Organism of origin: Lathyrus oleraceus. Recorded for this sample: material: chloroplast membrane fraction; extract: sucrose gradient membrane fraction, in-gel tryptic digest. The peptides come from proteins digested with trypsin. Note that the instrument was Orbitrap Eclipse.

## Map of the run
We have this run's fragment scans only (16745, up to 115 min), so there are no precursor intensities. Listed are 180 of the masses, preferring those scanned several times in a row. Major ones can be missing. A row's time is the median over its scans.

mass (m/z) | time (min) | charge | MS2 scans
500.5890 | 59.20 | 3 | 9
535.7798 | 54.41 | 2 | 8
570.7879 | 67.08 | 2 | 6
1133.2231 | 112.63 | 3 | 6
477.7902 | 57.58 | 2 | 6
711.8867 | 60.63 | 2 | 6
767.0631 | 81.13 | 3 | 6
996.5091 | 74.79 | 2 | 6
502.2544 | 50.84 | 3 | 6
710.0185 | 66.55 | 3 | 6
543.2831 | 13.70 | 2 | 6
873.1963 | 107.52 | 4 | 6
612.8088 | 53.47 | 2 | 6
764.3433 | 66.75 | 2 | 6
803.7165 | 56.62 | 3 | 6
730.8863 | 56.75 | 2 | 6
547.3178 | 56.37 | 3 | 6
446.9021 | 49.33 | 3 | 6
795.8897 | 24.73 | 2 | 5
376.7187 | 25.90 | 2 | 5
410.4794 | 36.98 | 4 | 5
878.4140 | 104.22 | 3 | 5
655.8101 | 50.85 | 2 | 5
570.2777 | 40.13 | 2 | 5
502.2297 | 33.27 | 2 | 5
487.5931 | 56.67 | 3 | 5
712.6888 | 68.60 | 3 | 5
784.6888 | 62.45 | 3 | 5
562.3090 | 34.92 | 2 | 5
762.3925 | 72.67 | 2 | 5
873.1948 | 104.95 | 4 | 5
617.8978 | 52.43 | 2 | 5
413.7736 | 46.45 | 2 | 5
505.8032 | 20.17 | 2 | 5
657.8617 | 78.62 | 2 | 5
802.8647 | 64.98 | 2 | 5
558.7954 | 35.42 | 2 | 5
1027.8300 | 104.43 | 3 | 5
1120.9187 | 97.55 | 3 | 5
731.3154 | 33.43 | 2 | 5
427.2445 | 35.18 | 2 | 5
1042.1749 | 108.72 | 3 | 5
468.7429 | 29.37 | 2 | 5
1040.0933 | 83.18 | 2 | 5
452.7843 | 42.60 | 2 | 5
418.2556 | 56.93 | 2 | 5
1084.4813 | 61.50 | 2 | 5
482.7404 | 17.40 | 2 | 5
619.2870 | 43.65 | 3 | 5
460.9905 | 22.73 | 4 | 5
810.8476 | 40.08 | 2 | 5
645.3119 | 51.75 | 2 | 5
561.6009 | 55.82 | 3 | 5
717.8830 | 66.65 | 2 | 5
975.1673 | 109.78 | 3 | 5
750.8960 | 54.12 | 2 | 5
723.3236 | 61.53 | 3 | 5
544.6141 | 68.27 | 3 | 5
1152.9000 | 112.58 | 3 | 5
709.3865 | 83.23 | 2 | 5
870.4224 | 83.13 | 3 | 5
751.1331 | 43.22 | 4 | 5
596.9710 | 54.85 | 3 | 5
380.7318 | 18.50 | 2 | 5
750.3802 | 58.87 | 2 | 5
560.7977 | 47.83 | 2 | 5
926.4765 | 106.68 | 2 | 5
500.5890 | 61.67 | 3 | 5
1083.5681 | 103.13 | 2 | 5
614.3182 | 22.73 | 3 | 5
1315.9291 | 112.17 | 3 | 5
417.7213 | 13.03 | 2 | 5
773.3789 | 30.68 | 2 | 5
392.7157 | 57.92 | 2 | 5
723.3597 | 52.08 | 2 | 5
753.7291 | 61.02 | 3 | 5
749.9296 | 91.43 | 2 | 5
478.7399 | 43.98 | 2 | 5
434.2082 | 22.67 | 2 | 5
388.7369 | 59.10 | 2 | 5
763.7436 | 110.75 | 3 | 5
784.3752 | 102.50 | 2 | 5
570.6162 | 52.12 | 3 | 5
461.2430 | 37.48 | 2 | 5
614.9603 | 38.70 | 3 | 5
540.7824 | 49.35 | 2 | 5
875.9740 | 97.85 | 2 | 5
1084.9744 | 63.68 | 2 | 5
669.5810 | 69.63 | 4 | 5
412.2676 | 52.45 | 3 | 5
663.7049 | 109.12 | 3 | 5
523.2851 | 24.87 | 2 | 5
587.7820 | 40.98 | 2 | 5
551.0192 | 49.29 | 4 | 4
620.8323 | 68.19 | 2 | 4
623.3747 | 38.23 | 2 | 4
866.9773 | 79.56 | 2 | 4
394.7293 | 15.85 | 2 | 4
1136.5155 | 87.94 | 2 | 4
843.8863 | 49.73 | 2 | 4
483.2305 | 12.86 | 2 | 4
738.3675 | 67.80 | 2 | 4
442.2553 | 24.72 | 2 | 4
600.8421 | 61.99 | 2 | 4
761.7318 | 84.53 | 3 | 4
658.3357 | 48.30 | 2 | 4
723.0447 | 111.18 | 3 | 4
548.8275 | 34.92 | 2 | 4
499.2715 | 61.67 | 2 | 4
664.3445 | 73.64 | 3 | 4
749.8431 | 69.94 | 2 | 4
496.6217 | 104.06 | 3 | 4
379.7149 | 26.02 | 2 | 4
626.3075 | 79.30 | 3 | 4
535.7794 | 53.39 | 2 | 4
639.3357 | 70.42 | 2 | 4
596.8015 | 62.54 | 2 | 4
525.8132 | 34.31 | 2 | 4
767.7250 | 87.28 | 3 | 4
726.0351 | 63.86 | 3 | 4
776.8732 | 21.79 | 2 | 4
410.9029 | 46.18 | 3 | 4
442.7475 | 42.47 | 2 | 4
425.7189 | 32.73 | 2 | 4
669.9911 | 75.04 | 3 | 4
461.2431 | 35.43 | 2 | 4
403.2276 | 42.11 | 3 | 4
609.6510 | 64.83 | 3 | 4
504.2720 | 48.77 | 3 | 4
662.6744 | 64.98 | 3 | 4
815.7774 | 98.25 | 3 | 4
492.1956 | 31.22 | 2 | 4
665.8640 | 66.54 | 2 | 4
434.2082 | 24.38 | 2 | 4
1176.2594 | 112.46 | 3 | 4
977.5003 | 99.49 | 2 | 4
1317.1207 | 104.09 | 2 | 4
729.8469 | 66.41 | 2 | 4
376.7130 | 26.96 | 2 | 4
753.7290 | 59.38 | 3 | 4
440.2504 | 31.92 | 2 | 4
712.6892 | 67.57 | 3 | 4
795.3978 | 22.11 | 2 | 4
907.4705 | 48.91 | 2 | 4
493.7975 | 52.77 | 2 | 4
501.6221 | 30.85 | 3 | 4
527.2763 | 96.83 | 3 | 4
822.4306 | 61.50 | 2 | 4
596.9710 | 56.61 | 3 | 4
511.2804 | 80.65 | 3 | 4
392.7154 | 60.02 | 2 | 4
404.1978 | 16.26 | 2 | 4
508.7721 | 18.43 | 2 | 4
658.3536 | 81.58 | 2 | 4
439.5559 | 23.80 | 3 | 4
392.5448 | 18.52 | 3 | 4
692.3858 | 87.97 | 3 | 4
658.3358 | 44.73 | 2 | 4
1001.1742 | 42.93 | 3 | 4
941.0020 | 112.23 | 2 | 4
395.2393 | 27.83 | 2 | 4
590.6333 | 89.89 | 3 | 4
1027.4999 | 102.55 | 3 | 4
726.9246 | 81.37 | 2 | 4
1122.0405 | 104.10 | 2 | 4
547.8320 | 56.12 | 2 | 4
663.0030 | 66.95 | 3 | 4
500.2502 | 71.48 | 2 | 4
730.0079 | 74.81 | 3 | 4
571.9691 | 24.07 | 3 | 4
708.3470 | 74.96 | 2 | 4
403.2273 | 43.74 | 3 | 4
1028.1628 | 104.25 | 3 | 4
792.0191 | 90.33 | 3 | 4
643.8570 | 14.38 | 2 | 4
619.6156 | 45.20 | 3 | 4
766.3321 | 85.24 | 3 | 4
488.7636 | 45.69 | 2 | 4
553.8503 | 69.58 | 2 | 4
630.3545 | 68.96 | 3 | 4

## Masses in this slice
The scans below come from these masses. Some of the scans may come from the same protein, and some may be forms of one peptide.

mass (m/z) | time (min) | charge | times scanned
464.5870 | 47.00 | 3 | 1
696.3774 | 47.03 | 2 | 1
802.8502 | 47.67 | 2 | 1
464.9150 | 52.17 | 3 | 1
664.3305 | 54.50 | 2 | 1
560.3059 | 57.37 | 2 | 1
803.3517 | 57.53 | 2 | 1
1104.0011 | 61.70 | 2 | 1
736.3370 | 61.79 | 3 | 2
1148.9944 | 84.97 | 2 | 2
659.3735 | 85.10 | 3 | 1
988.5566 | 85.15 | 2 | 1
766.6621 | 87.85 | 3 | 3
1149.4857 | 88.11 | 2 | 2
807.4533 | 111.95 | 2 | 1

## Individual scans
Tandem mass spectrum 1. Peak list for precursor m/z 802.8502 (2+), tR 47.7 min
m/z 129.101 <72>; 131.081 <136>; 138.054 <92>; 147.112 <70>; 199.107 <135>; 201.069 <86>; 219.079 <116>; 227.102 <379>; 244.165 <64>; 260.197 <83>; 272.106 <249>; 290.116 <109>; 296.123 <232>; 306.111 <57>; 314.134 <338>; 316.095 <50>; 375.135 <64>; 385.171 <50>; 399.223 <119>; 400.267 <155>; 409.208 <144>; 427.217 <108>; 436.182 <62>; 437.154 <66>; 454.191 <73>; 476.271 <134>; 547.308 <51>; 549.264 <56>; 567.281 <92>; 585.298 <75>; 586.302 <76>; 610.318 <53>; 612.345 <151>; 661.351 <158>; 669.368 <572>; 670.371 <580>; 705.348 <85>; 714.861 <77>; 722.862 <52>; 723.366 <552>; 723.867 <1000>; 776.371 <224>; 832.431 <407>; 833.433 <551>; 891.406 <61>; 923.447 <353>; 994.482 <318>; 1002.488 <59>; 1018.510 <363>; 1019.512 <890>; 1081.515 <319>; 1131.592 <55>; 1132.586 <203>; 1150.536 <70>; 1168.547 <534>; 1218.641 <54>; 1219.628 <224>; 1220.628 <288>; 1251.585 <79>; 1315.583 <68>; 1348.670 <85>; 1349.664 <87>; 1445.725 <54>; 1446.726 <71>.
Matched peaks:
y1 +K 147.112
y2 +L 260.197
y4 +SE 476.271
y5 +A 547.308
y6 +N 661.351
y7 +D 776.371
y8 +F 923.447
y9 +A 994.482
y10 +S 1081.515
y11 +S 1168.547
y12 +M[Oxidation] 1315.583
b2 +MS 219.079
b3 +A 290.116
b4 +M[Oxidation] 437.154
y1-H2O 129.101
y11-H2O 1150.536
y12-CH4SO 1251.585
b2-H2O 201.069
b3-H2O 272.106
internal SAM[Oxidation] 306.111
Best hit: MSAM[Oxidation]SSAFDNASELK [99%]
Likely interfering peptide: SAPESIWYGPDRPK (2+, m/z 801.90): y2 244.165, b4 385.171, y3 400.267, y5 612.345, y6 669.368, y7 832.431, y8 1018.510, y9 1131.592

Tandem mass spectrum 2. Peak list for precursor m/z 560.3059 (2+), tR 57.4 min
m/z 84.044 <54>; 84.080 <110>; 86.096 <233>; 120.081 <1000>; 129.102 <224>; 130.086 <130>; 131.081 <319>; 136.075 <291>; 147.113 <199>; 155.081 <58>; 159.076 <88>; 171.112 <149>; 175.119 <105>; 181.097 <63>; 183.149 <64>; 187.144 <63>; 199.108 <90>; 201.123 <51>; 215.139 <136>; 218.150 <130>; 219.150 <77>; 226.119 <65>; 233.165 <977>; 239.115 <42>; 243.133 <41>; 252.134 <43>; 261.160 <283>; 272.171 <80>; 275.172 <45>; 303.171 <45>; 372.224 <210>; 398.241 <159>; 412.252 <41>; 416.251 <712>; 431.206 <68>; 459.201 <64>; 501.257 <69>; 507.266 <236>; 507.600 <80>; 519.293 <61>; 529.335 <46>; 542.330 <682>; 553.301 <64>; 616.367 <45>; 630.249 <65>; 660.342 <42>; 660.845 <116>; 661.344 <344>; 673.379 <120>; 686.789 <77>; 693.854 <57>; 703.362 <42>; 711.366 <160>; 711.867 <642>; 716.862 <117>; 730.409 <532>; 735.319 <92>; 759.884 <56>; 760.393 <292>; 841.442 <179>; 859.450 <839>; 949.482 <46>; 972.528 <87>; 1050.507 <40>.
Matched peaks:
y1 +K 147.113
y2 +A 218.150
y4 +PT 416.251
y5 +L 529.335
y6 +S 616.367
y8 +GG 730.409
y9 +E 859.450
y10 +L 972.528
b2 +FL 261.160
y1-H2O 129.102
y1-NH3 130.086
y2-NH3 201.123
y4-H2O 398.241
y9-H2O 841.442
a2 233.165
internal PT-CO 171.112
internal PT-H2O 181.097
internal PT 199.108
internal LE-CO 215.139
internal LE 243.133
imm E-H2O 84.044
imm K-NH3 84.080
imm L/I 86.096
imm F 120.081
Best hit: FLEGGSLPTAK [99%]

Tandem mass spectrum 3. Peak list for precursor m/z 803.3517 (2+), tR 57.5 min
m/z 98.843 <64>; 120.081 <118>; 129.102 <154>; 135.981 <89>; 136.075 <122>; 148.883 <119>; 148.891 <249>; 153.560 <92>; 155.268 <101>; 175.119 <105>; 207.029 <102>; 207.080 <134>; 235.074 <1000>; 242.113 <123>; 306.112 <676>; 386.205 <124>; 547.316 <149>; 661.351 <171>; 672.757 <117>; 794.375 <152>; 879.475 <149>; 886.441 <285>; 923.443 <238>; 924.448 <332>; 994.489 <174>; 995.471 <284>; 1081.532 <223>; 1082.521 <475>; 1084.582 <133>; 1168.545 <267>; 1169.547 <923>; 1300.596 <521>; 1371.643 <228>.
Matched peaks:
y5 547.316
y6 +N 661.351
y8 +FD 923.443
y9 +A 994.489
y10 +S 1081.532
y11 +S 1168.545
b2 +M[Oxidation]S 235.074
b3 +A 306.112
y1-H2O 129.102
b3-CH4SO 242.113
a2 207.080
imm F 120.081
y8 M+1 924.448
y11 M+1 1169.547
Best hit: M[Oxidation]SAMSSAFDNASELK as its M+1 isotope [99%]

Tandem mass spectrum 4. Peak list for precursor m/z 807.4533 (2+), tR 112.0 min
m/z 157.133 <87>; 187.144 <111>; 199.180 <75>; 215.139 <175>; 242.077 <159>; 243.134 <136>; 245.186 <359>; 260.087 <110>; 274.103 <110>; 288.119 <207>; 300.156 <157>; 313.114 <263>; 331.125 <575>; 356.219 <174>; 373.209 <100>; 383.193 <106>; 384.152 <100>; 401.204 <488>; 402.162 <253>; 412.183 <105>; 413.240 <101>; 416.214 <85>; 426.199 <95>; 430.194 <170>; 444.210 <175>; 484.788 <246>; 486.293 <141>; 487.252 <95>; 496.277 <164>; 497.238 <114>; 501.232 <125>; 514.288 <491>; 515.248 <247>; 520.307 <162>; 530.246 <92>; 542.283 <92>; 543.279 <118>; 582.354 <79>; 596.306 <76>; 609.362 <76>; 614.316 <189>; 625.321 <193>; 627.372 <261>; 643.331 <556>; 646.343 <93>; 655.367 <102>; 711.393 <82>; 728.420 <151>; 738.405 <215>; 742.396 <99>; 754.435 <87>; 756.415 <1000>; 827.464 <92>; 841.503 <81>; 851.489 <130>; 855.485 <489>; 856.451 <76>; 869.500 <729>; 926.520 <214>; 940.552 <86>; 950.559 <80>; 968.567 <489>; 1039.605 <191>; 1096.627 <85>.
Matched peaks:
y2 +LI 245.186
y7 646.343
b2 +IT 215.139
b4 +GE 401.204
b5 +I 514.288
b6 +L 627.372
b7 +E 756.415
b8 +I 869.500
b9 +V 968.567
b10 +A 1039.605
b11 +G 1096.627
y4-H2O 413.240
b4-H2O 383.193
b5-H2O 496.277
b6-H2O 609.362
b7-H2O 738.405
b8-H2O 851.489
b9-H2O 950.559
a2 187.144
a4 373.209
a5 486.293
a7 728.420
a8 841.503
internal GSD-H2O 242.077
internal EI 243.134
internal GSD 260.087
internal SDA 274.103
internal TGE 288.119
internal GEI 300.156
internal AGSD 331.125
internal EIL 356.219
Best hit: ITGEILEIVAGSDALI [99%]

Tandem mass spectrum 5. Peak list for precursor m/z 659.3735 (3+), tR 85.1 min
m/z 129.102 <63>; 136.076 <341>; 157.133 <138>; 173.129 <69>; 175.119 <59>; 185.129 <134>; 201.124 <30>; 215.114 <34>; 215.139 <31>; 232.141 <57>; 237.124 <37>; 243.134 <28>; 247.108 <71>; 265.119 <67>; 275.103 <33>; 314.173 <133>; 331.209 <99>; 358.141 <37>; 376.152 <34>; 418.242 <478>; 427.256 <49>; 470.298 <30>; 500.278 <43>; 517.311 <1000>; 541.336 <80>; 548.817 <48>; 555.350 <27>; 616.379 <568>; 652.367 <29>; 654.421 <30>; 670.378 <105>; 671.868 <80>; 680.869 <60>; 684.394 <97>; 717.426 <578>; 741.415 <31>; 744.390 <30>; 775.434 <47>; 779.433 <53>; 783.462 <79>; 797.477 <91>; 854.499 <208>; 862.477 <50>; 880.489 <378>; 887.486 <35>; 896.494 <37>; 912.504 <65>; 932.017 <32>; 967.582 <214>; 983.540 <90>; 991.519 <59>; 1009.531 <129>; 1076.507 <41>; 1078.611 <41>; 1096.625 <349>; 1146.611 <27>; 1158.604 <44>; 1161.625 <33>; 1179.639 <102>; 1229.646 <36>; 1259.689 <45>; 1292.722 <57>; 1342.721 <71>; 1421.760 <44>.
Matched peaks:
y1 +R 175.119
y2 +G 232.141
y3 +V 331.209
y4 +S 418.242
y5 +V 517.311
y6 +V 616.379
y7 +T 717.426
y8 +Y 880.489
y9 +E 1009.531
y11 +GL 1179.639
y12 +L 1292.722
y13 +E 1421.760
y14(2+) +K 775.434
y16(2+) +EL 896.494
y17(2+) +A 932.017
b2 +IA 185.129
b3 +E 314.173
b4 +L 427.256
b5 +K 555.350
b6 +E 684.394
b7 +L 797.477
b8 +G 854.499
b9 +L 967.582
b10 +E 1096.625
b10(2+) 548.817
b11 +Y 1259.689
b12(2+) +T 680.869
y2-NH3 215.114
y5-NH3 500.278
y8-H2O 862.477
y9-H2O 991.519
y11-H2O 1161.625
y16-H2O(2+) 887.486
b10-H2O 1078.611
b12-H2O 1342.721
b12-H2O(2+) 671.868
a2 157.133
internal TV-CO 173.129
internal TV 201.124
internal EL-CO 215.139
internal YT-CO 237.124
internal EL 243.134
internal YT-H2O 247.108
internal YT 265.119
imm Y 136.076
Best hit: IAELKELGLEYTVVSVGR [99%]

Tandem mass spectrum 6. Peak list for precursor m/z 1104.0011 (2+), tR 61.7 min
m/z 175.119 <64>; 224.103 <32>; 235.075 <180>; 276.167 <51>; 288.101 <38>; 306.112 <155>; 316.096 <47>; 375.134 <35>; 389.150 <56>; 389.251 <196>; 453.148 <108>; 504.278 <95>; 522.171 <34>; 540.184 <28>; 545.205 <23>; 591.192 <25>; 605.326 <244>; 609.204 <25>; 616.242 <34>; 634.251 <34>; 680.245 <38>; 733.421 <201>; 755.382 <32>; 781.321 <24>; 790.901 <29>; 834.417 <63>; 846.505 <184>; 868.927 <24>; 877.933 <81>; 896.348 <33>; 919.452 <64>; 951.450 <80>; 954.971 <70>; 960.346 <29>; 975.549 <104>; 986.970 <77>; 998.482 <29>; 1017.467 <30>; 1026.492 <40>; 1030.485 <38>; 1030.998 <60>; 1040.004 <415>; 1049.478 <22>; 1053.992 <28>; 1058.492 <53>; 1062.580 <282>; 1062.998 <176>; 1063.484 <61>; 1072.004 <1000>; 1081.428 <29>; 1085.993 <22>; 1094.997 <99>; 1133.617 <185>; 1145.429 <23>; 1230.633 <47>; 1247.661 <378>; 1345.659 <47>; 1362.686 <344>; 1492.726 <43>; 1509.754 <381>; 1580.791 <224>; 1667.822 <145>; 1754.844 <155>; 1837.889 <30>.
Matched peaks:
y1 +R 175.119
y2 +T 276.167
y3 +L 389.251
y4 +D 504.278
y5 +T 605.326
y6 +K 733.421
y7 +L 846.505
y8 +E 975.549
y9 +S 1062.580
y10 +A 1133.617
y11 +N 1247.661
y12 +D 1362.686
y13 +F 1509.754
y13(2+) 755.382
y14 +A 1580.791
y14(2+) 790.901
y15 +S 1667.822
y15(2+) 834.417
y16 +S 1754.844
y16(2+) 877.933
y17(2+) +M[Oxidation] 951.450
y18(2+) +A 986.970
y19(2+) +S 1030.485
b2 +M[Oxidation]S 235.075
b3 +A 306.112
b4 +M[Oxidation] 453.148
b5 +S 540.184
b9 960.346
b11 +NA 1145.429
y11-NH3 1230.633
y12-NH3 1345.659
y13-NH3 1492.726
y16-H2O(2+) 868.927
y17-CH4SO 1837.889
y17-CH4SO(2+) 919.452
y18-CH4SO(2+) 954.971
y19-CH4SO(2+) 998.482
b3-H2O 288.101
b4-CH4SO 389.150
b5-H2O 522.171
b6-H2O 609.204
b7-CH4SO 634.251
b7-H2O 680.245
b8-CH4SO 781.321
b9-CH4SO 896.348
b11-CH4SO 1081.428
prec-CH4SO(2+) 1072.004
prec-H2O(2+) 1094.997
Best hit: M[Oxidation]SAM[Oxidation]SSAFDNASELKTDLTR [99%]

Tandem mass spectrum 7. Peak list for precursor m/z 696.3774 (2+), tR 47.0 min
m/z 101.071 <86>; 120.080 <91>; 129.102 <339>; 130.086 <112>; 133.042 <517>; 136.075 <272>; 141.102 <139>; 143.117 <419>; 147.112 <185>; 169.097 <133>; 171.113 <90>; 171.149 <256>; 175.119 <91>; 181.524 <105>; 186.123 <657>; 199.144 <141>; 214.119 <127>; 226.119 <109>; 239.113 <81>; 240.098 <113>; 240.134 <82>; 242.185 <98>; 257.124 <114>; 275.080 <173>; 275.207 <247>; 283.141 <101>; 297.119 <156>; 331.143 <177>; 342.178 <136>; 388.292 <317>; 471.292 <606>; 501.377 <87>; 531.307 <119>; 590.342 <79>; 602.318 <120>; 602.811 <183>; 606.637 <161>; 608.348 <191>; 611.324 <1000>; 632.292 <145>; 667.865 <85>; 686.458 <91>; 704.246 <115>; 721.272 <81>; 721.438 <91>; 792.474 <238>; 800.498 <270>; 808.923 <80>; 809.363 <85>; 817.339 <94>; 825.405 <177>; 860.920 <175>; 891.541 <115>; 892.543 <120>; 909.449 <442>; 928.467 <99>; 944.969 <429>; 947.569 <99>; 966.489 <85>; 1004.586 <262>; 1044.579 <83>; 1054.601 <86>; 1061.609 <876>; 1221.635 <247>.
Matched peaks:
y1 +K 147.112
y2 +K 275.207
y3 +L 388.292
y4 +I 501.377
y6 +NA 686.458
y7 +N 800.498
y8 +F 947.569
y9 +G 1004.586
y10 +G 1061.609
y10(2+) 531.307
y11 +C[Carbamidomethyl] 1221.635
y11(2+) 611.324
y12(2+) +L 667.865
b2 +GL 171.113
b3 +C[Carbamidomethyl] 331.143
y1-H2O 129.102
y1-NH3 130.086
y10-NH3 1044.579
y11-NH3(2+) 602.811
a2 143.117
internal C[Carbamidomethyl]GG 275.080
imm F 120.080
imm C(cam) 133.042
Best hit: GLC[Carbamidomethyl]GGFNNAILKK [99%]
Likely interfering peptide: NVQQGAATTC[Carbamidomethyl]YVALHPQVK (3+, m/z 695.69): b2 214.119, b3 342.178, y4 471.292, y5 608.348, y6 721.438, y7 792.474, y8 891.541, y9 1054.601

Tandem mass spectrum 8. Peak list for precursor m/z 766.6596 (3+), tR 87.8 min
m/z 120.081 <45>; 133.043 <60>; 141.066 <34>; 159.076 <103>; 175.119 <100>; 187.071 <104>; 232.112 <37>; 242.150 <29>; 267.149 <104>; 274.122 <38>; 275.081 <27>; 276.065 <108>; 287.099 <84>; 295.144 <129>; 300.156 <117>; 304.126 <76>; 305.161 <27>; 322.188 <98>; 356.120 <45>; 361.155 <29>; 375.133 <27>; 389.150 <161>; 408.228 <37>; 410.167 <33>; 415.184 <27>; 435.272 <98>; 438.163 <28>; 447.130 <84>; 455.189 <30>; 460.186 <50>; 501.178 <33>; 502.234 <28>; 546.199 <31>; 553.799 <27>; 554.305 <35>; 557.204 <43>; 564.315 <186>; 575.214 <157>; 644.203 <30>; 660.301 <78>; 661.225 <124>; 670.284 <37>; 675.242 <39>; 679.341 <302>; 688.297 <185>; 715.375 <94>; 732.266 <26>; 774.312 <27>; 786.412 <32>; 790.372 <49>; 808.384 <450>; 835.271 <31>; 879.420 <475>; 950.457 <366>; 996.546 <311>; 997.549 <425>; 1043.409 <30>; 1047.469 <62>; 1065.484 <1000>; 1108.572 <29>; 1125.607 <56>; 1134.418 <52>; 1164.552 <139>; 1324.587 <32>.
Matched peaks:
y1 +R 175.119
y2 +F 322.188
y3 +L 435.272
y4 +E 564.315
y5 +D 679.341
y6 +E 808.384
y7 +A 879.420
y8 +A 950.457
y9 +D 1065.484
y10 +V 1164.552
y11 +C[Carbamidomethyl] 1324.587
b2 +GE 187.071
b3 +I 300.156
b4 +C[Carbamidomethyl] 460.186
b5 +D 575.214
b6 +I 688.297
b10 1134.418
y2-NH3 305.161
y6-H2O 790.372
y9-H2O 1047.469
b5-H2O 557.204
b6-H2O 670.284
a2 159.076
a6 660.301
internal IC[Carbamidomethyl] 274.122
internal NC[Carbamidomethyl] 275.081
internal C[Carbamidomethyl]D 276.065
internal N[Deamidated]GN 287.099
internal C[Carbamidomethyl]VD 375.133
internal IC[Carbamidomethyl]D 389.150
internal N[Deamidated]GNC[Carbamidomethyl] 447.130
internal IC[Carbamidomethyl]DI 502.234
imm F 120.081
imm C(cam) 133.043
Best hit: GEIC[Carbamidomethyl]DIN[Deamidated]GNC[Carbamidomethyl]VDAAEDELFR [80%] / GEIC[Carbamidomethyl]DINGN[Deamidated]C[Carbamidomethyl]VDAAEDELFR [15%]

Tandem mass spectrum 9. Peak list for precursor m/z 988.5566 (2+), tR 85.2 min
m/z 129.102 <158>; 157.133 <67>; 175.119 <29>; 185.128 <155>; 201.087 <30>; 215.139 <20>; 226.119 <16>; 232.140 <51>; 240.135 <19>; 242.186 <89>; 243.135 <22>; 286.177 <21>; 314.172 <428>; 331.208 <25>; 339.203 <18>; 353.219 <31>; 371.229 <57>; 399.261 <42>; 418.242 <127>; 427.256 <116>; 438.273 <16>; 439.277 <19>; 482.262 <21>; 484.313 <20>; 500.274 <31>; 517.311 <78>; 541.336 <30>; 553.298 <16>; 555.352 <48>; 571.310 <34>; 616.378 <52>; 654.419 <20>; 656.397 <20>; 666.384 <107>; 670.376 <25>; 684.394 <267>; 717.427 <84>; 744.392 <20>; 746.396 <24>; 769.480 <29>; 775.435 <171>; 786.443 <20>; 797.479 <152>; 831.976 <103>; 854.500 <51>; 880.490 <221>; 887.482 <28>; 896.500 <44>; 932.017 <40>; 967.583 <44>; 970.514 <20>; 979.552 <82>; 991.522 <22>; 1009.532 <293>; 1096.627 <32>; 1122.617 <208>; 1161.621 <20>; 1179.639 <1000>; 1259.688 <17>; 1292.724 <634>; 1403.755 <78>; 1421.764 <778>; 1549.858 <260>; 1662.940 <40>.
The same neutral mass as scan 5, at another charge and at about the same time. Recurring here: that scan's y8, y9, y11, y12, y13, y14(2+), y16(2+) and y17(2+).
Matched peaks:
y1 +R 175.119
y2 +G 232.140
y3 +V 331.208
y4 +S 418.242
y5 +V 517.311
y6 +V 616.378
y7 +T 717.427
y8 +Y 880.490
y9 +E 1009.532
y10 +L 1122.617
y11 +G 1179.639
y12 +L 1292.724
y13 +E 1421.764
y14 +K 1549.858
y14(2+) 775.435
y15 +L 1662.940
y15(2+) 831.976
y16(2+) +E 896.500
y17(2+) +A 932.017
b2 +IA 185.128
b3 +E 314.172
b4 +L 427.256
b5 +K 555.352
b6 +E 684.394
b7 +L 797.479
b8 +G 854.500
b9 +L 967.583
b10 +E 1096.627
b11 +Y 1259.688
y9-H2O 991.522
y10-NH3(2+) 553.298
y11-H2O 1161.621
y13-H2O 1403.755
b6-H2O 666.384
a2 157.133
a3 286.177
a4 399.261
a6 656.397
a7 769.480
prec-H2O(2+) 979.552
internal AE 201.087
internal EL-CO 215.139
internal LK 242.186
internal EL 243.135
internal ELK-H2O 353.219
internal ELK 371.229
internal LKEL 484.313
internal ELKE 500.274
Best hit: IAELKELGLEYTVVSVGR [99%]

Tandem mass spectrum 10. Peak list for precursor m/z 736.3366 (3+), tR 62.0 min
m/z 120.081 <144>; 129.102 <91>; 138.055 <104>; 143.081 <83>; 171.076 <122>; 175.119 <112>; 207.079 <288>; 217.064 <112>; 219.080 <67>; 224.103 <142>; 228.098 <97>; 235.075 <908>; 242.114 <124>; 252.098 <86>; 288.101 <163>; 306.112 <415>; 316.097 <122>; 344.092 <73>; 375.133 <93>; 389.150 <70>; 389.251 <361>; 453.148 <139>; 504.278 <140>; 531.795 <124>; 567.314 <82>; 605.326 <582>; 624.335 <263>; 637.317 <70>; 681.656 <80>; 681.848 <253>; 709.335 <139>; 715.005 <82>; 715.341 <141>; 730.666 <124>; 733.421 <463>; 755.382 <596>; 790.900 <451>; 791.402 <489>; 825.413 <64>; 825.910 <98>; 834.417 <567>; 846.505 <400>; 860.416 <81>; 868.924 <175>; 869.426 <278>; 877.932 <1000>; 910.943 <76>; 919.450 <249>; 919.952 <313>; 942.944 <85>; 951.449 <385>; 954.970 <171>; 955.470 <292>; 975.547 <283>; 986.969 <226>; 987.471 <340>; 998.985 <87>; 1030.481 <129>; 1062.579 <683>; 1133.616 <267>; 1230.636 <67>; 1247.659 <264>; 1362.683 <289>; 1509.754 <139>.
The same neutral mass as scan 6, at another charge and at about the same time. Shared peaks include that scan's y13, y13(2+), y14(2+), y15(2+), y16(2+), y17(2+), y18(2+) and y19(2+).
Matched peaks:
y1 +R 175.119
y3 +LT 389.251
y4 +D 504.278
y5 +T 605.326
y6 +K 733.421
y7 +L 846.505
y8 +E 975.547
y9 +S 1062.579
y9(2+) 531.795
y10 +A 1133.616
y10(2+) 567.314
y11 +N 1247.659
y11(2+) 624.335
y12 +D 1362.683
y12(2+) 681.848
y13 +F 1509.754
y13(2+) 755.382
y14(2+) +A 790.900
y15(2+) +S 834.417
y16(2+) +S 877.932
y17(2+) +M[Oxidation] 951.449
y18(2+) +A 986.969
y19(2+) +S 1030.481
b2 +M[Oxidation]S 235.075
b3 +A 306.112
b4 +M[Oxidation] 453.148
y11-NH3 1230.636
y15-H2O(2+) 825.413
y15-NH3(2+) 825.910
y16-H2O(2+) 868.924
y16-NH3(2+) 869.426
y17-CH4SO(2+) 919.450
y17-NH3(2+) 942.944
y18-CH4SO(2+) 954.970
b2-CH4SO 171.076
b2-H2O 217.064
b3-CH4SO 242.114
b3-H2O 288.101
b4-CH4SO 389.150
a2 207.079
prec-CH4SO(3+) 715.005
prec-NH3(3+) 730.666
internal AM[Oxidation] 219.080
imm F 120.081
prec-CH4SO(3+) M+1 715.341
y14(2+) M+1 791.402
y17-CH4SO(2+) M+1 919.952
y18-CH4SO(2+) M+1 955.470
y18(2+) M+1 987.471
Best hit: M[Oxidation]SAM[Oxidation]SSAFDNASELKTDLTR [99%]

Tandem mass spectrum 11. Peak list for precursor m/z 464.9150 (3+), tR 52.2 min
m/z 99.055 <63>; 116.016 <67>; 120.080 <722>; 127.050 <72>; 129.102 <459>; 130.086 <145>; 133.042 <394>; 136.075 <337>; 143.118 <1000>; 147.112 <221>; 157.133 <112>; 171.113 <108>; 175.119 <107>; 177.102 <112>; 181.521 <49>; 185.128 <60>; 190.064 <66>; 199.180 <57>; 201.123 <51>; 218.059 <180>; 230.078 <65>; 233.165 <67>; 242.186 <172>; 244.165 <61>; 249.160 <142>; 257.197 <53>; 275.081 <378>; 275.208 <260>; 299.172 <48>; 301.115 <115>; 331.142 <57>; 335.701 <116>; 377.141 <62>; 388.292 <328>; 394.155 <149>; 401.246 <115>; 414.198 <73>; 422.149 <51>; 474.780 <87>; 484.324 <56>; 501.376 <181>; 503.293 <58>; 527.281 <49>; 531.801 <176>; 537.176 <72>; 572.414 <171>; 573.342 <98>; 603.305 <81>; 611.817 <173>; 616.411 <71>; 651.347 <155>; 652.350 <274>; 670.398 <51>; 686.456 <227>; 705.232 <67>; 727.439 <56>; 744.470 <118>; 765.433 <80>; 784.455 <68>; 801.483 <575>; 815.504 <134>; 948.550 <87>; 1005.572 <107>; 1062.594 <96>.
Compared with scan 7, this peptide measures about 0.98 Da heavier. The peaks in common include that scan's b2, b3, y1, y2, y3, y4 and y6. Shifted by that mass, divided by the ion's charge: scan 7's y7 to 801.483, y8 to 948.550, y9 to 1005.572, y10 to 1062.594, y10(2+) to 531.801.
Matched peaks:
y1 +K 147.112
y2 +K 275.208
y3 +L 388.292
y4 +I 501.376
y5 +A 572.414
y6 +N 686.456
y7 +N[Deamidated] 801.483
y7(2+) 401.246
y8 +F 948.550
y8(2+) 474.780
y9 +G 1005.572
y9(2+) 503.293
y10 +G 1062.594
y10(2+) 531.801
y11(2+) +C[Carbamidomethyl] 611.817
b2 +GL 171.113
b3 +C[Carbamidomethyl] 331.142
y1-H2O 129.102
y1-NH3 130.086
y2-H2O 257.197
y7-NH3 784.455
y11-NH3(2+) 603.305
a2 143.118
internal AI-CO 157.133
internal AI 185.128
internal C[Carbamidomethyl]G-CO 190.064
internal C[Carbamidomethyl]G 218.059
internal N[Deamidated]N 230.078
internal LK 242.186
internal C[Carbamidomethyl]GG 275.081
internal NAI 299.172
internal N[Deamidated]NA 301.115
internal N[Deamidated]NAI 414.198
internal C[Carbamidomethyl]GGF 422.149
imm F 120.080
imm C(cam) 133.042
Best hit: GLC[Carbamidomethyl]GGFN[Deamidated]NAILKK [98%]

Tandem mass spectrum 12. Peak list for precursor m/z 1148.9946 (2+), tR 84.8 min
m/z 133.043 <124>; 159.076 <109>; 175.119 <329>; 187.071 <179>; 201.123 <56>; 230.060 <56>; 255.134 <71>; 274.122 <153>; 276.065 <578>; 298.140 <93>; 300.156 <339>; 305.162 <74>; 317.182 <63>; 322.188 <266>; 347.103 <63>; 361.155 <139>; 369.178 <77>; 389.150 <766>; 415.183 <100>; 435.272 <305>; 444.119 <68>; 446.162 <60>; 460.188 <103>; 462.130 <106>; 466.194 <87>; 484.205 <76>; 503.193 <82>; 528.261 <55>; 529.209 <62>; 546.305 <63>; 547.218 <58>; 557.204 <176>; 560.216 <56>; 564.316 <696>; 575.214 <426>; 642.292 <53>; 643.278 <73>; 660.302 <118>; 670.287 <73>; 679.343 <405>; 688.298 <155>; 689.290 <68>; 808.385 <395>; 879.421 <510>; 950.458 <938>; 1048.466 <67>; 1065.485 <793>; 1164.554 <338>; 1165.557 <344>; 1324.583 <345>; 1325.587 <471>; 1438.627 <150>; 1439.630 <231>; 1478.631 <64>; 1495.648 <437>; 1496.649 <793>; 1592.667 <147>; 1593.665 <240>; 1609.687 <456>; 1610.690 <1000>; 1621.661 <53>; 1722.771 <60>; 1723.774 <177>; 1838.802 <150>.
Matched peaks:
y1 +R 175.119
y2 +F 322.188
y3 +L 435.272
y4 +E 564.316
y5 +D 679.343
y6 +E 808.385
y7 +A 879.421
y8 +A 950.458
y9 +D 1065.485
y10 +V 1164.554
y11 +C[Carbamidomethyl] 1324.583
y12 +N 1438.627
y13 +G 1495.648
y14 +N 1609.687
y15 +I 1722.771
b2 +GE 187.071
b3 +I 300.156
b4 +C[Carbamidomethyl] 460.188
b5 +D 575.214
b6 +I 688.298
y2-NH3 305.162
y4-H2O 546.305
y9-NH3 1048.466
y13-NH3 1478.631
y14-NH3 1592.667
b5-H2O 557.204
b6-H2O 670.287
a2 159.076
a5 547.218
a6 660.302
internal IC[Carbamidomethyl] 274.122
internal C[Carbamidomethyl]D 276.065
internal IC[Carbamidomethyl]D 389.150
internal C[Carbamidomethyl]DIN 503.193
imm C(cam) 133.043
y10 M+1 1165.557
y11 M+1 1325.587
y12 M+1 1439.630
y14-NH3 M+1 1593.665
Best hit: GEIC[Carbamidomethyl]DINGNC[Carbamidomethyl]VDAAEDELFR [99%]

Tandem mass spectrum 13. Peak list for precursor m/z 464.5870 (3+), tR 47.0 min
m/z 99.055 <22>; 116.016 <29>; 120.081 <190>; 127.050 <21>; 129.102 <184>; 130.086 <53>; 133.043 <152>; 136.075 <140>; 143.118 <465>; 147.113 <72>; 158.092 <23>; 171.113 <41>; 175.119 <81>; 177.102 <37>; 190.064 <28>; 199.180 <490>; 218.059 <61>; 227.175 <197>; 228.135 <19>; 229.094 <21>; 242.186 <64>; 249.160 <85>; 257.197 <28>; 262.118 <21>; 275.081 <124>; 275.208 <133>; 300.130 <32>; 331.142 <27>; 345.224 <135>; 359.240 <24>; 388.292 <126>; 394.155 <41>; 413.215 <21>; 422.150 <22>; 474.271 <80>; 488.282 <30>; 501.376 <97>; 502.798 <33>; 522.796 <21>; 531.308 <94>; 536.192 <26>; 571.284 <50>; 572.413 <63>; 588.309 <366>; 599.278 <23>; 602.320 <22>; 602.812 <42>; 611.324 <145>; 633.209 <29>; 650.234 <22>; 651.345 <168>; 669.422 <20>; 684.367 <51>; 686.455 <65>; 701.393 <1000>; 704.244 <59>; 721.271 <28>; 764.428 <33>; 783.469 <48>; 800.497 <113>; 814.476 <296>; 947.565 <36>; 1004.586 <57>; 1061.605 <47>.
Same neutral mass as scan 7, in a different charge state and at about the same time. Recurring here: scan 7's y4, y6, y7, y8, y9, y10, y10(2+) and y11(2+).
Matched peaks:
y1 +K 147.113
y2 +K 275.208
y3 +L 388.292
y4 +I 501.376
y5 +A 572.413
y6 +N 686.455
y7 +N 800.497
y8 +F 947.565
y9 +G 1004.586
y9(2+) 502.798
y10 +G 1061.605
y10(2+) 531.308
y11(2+) +C[Carbamidomethyl] 611.324
b2 +GL 171.113
b3 +C[Carbamidomethyl] 331.142
y1-H2O 129.102
y1-NH3 130.086
y2-H2O 257.197
y6-NH3 669.422
y7-NH3 783.469
y10-NH3(2+) 522.796
y11-NH3(2+) 602.812
a2 143.118
internal GGF 262.118
internal C[Carbamidomethyl]GG 275.081
internal NNA 300.130
internal NNAI 413.215
internal C[Carbamidomethyl]GGF 422.150
imm F 120.081
imm C(cam) 133.043
Best hit: GLC[Carbamidomethyl]GGFNNAILKK [99%]
Likely interfering peptide: YLYEIAR (2+, m/z 464.25): y1 175.119, y3 359.240, y4 488.282, y5 651.345, y6 764.428

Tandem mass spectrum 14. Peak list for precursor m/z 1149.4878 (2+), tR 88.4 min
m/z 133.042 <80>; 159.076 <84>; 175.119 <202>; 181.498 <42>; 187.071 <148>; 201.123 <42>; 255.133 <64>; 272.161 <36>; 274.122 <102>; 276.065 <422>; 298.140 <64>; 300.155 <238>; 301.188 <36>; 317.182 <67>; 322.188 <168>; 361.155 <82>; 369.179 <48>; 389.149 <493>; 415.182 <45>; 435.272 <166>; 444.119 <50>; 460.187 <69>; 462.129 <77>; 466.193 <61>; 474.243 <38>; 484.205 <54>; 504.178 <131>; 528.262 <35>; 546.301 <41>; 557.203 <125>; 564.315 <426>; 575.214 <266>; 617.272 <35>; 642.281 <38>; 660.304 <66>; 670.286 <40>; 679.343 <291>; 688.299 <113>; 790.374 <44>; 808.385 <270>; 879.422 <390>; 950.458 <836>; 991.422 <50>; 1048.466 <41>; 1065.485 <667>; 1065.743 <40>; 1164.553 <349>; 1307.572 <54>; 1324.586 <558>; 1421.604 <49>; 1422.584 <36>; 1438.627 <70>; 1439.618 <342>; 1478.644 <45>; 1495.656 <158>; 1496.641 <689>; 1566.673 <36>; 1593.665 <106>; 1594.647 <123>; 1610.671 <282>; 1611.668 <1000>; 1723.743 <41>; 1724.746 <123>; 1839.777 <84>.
Compared with scan 12, the neutral mass is about 0.99 Da heavier. Shared peaks include that scan's y4, y5, y6, y7, y8, y9, y10 and y11. Shifted by that mass: scan 12's y12 to 1439.618, y13 to 1496.641, y14 to 1610.671.
Matched peaks:
y1 +R 175.119
y2 +F 322.188
y3 +L 435.272
y4 +E 564.315
y5 +D 679.343
y6 +E 808.385
y7 +A 879.422
y8 +A 950.458
y9 +D 1065.485
y10 +V 1164.553
y11 +C[Carbamidomethyl] 1324.586
y12 +N[Deamidated] 1439.618
y13 +G 1496.641
y14 +N 1610.671
b2 +GE 187.071
b3 +I 300.155
b4 +C[Carbamidomethyl] 460.187
b5 +D 575.214
b6 +I 688.299
y4-H2O 546.301
y6-H2O 790.374
y9-NH3 1048.466
y12-H2O 1421.604
y12-NH3 1422.584
b5-H2O 557.203
b6-H2O 670.286
a2 159.076
a3 272.161
a6 660.304
internal IC[Carbamidomethyl] 274.122
internal C[Carbamidomethyl]D 276.065
internal IC[Carbamidomethyl]D 389.149
imm C(cam) 133.042
Best hit: GEIC[Carbamidomethyl]DINGN[Deamidated]C[Carbamidomethyl]VDAAEDELFR [70%] / GEIC[Carbamidomethyl]DIN[Deamidated]GNC[Carbamidomethyl]VDAAEDELFR [30%]

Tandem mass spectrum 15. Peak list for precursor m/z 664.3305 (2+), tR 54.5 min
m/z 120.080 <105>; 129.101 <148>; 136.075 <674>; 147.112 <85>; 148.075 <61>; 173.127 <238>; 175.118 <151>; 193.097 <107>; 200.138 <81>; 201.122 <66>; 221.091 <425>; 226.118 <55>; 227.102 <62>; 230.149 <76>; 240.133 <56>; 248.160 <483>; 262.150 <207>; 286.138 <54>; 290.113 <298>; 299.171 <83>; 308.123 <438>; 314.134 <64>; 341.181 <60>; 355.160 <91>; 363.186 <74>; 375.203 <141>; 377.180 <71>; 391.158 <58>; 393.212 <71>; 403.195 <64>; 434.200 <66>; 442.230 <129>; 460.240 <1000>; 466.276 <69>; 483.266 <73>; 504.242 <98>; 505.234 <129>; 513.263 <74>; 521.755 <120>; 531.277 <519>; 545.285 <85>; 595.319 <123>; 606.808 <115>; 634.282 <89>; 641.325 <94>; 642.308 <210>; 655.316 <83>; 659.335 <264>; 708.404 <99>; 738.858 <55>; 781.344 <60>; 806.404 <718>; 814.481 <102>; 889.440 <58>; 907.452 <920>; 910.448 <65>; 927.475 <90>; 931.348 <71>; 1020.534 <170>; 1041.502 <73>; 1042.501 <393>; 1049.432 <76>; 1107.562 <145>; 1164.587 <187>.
Matched peaks:
y1 +K 147.112
y2 +T 248.160
y3 +D 363.186
y4 +P 460.240
y5 +A 531.277
y6 +Q 659.335
y7 +F 806.404
y8 +T 907.452
y9 +L 1020.534
y10 +S 1107.562
y11 +G 1164.587
b2 +YG 221.091
b3 +S 308.123
y1-H2O 129.101
y2-H2O 230.149
y4-H2O 442.230
y5-H2O 513.263
y6-H2O 641.325
y6-NH3 642.308
y8-H2O 889.440
y10-H2O(2+) 545.285
b3-H2O 290.113
b4-H2O 403.195
b5-H2O 504.242
a2 193.097
prec-H2O(2+) 655.316
internal SL-CO 173.127
internal SL 201.122
internal PDT 314.134
internal TFQ 377.180
imm F 120.080
imm Y 136.075
Best hit: YGSLTFQAPDTK [99%]

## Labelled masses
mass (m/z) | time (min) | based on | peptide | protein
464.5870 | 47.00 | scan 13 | GLC[Carbamidomethyl]GGFNNAILKK | ATPC
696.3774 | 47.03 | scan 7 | GLC[Carbamidomethyl]GGFNNAILKK | ATPC
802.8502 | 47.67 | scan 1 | MSAM[Oxidation]SSAFDNASELK | ATPC
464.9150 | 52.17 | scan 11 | GLC[Carbamidomethyl]GGFN[Deamidated]NAILKK | ATPC
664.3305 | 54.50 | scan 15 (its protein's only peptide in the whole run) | YGSLTFQAPDTK | 1-deoxy-D-xylulose-5-phosphate reductoisomerase (A0A9D4XM75) (rests on one peptide)
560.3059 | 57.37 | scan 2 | FLEGGSLPTAK | ATPC
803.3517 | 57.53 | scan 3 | M[Oxidation]SAMSSAFDNASELK as its M+1 isotope | ATPC
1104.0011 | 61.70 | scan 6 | M[Oxidation]SAM[Oxidation]SSAFDNASELKTDLTR | ATPC
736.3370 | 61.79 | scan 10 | M[Oxidation]SAM[Oxidation]SSAFDNASELKTDLTR | ATPC
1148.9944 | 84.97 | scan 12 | GEIC[Carbamidomethyl]DINGNC[Carbamidomethyl]VDAAEDELFR | ATPC
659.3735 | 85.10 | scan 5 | IAELKELGLEYTVVSVGR | ATPC
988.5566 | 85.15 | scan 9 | IAELKELGLEYTVVSVGR | ATPC
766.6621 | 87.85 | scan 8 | GEIC[Carbamidomethyl]DIN[Deamidated]GNC[Carbamidomethyl]VDAAEDELFR (site uncertain) | ATPC
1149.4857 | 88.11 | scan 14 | GEIC[Carbamidomethyl]DINGN[Deamidated]C[Carbamidomethyl]VDAAEDELFR (site uncertain) | ATPC
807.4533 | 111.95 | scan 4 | ITGEILEIVAGSDALI | a variant or close relative of ATPC

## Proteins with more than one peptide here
- Scans 1, 2, 3, 4, 5, 6, 7, 8, 9, 10, 11, 12, 13 and 14: 7 peptides of ATP synthase gamma chain, chloroplastic (ATPC, P28552) or of its close relatives.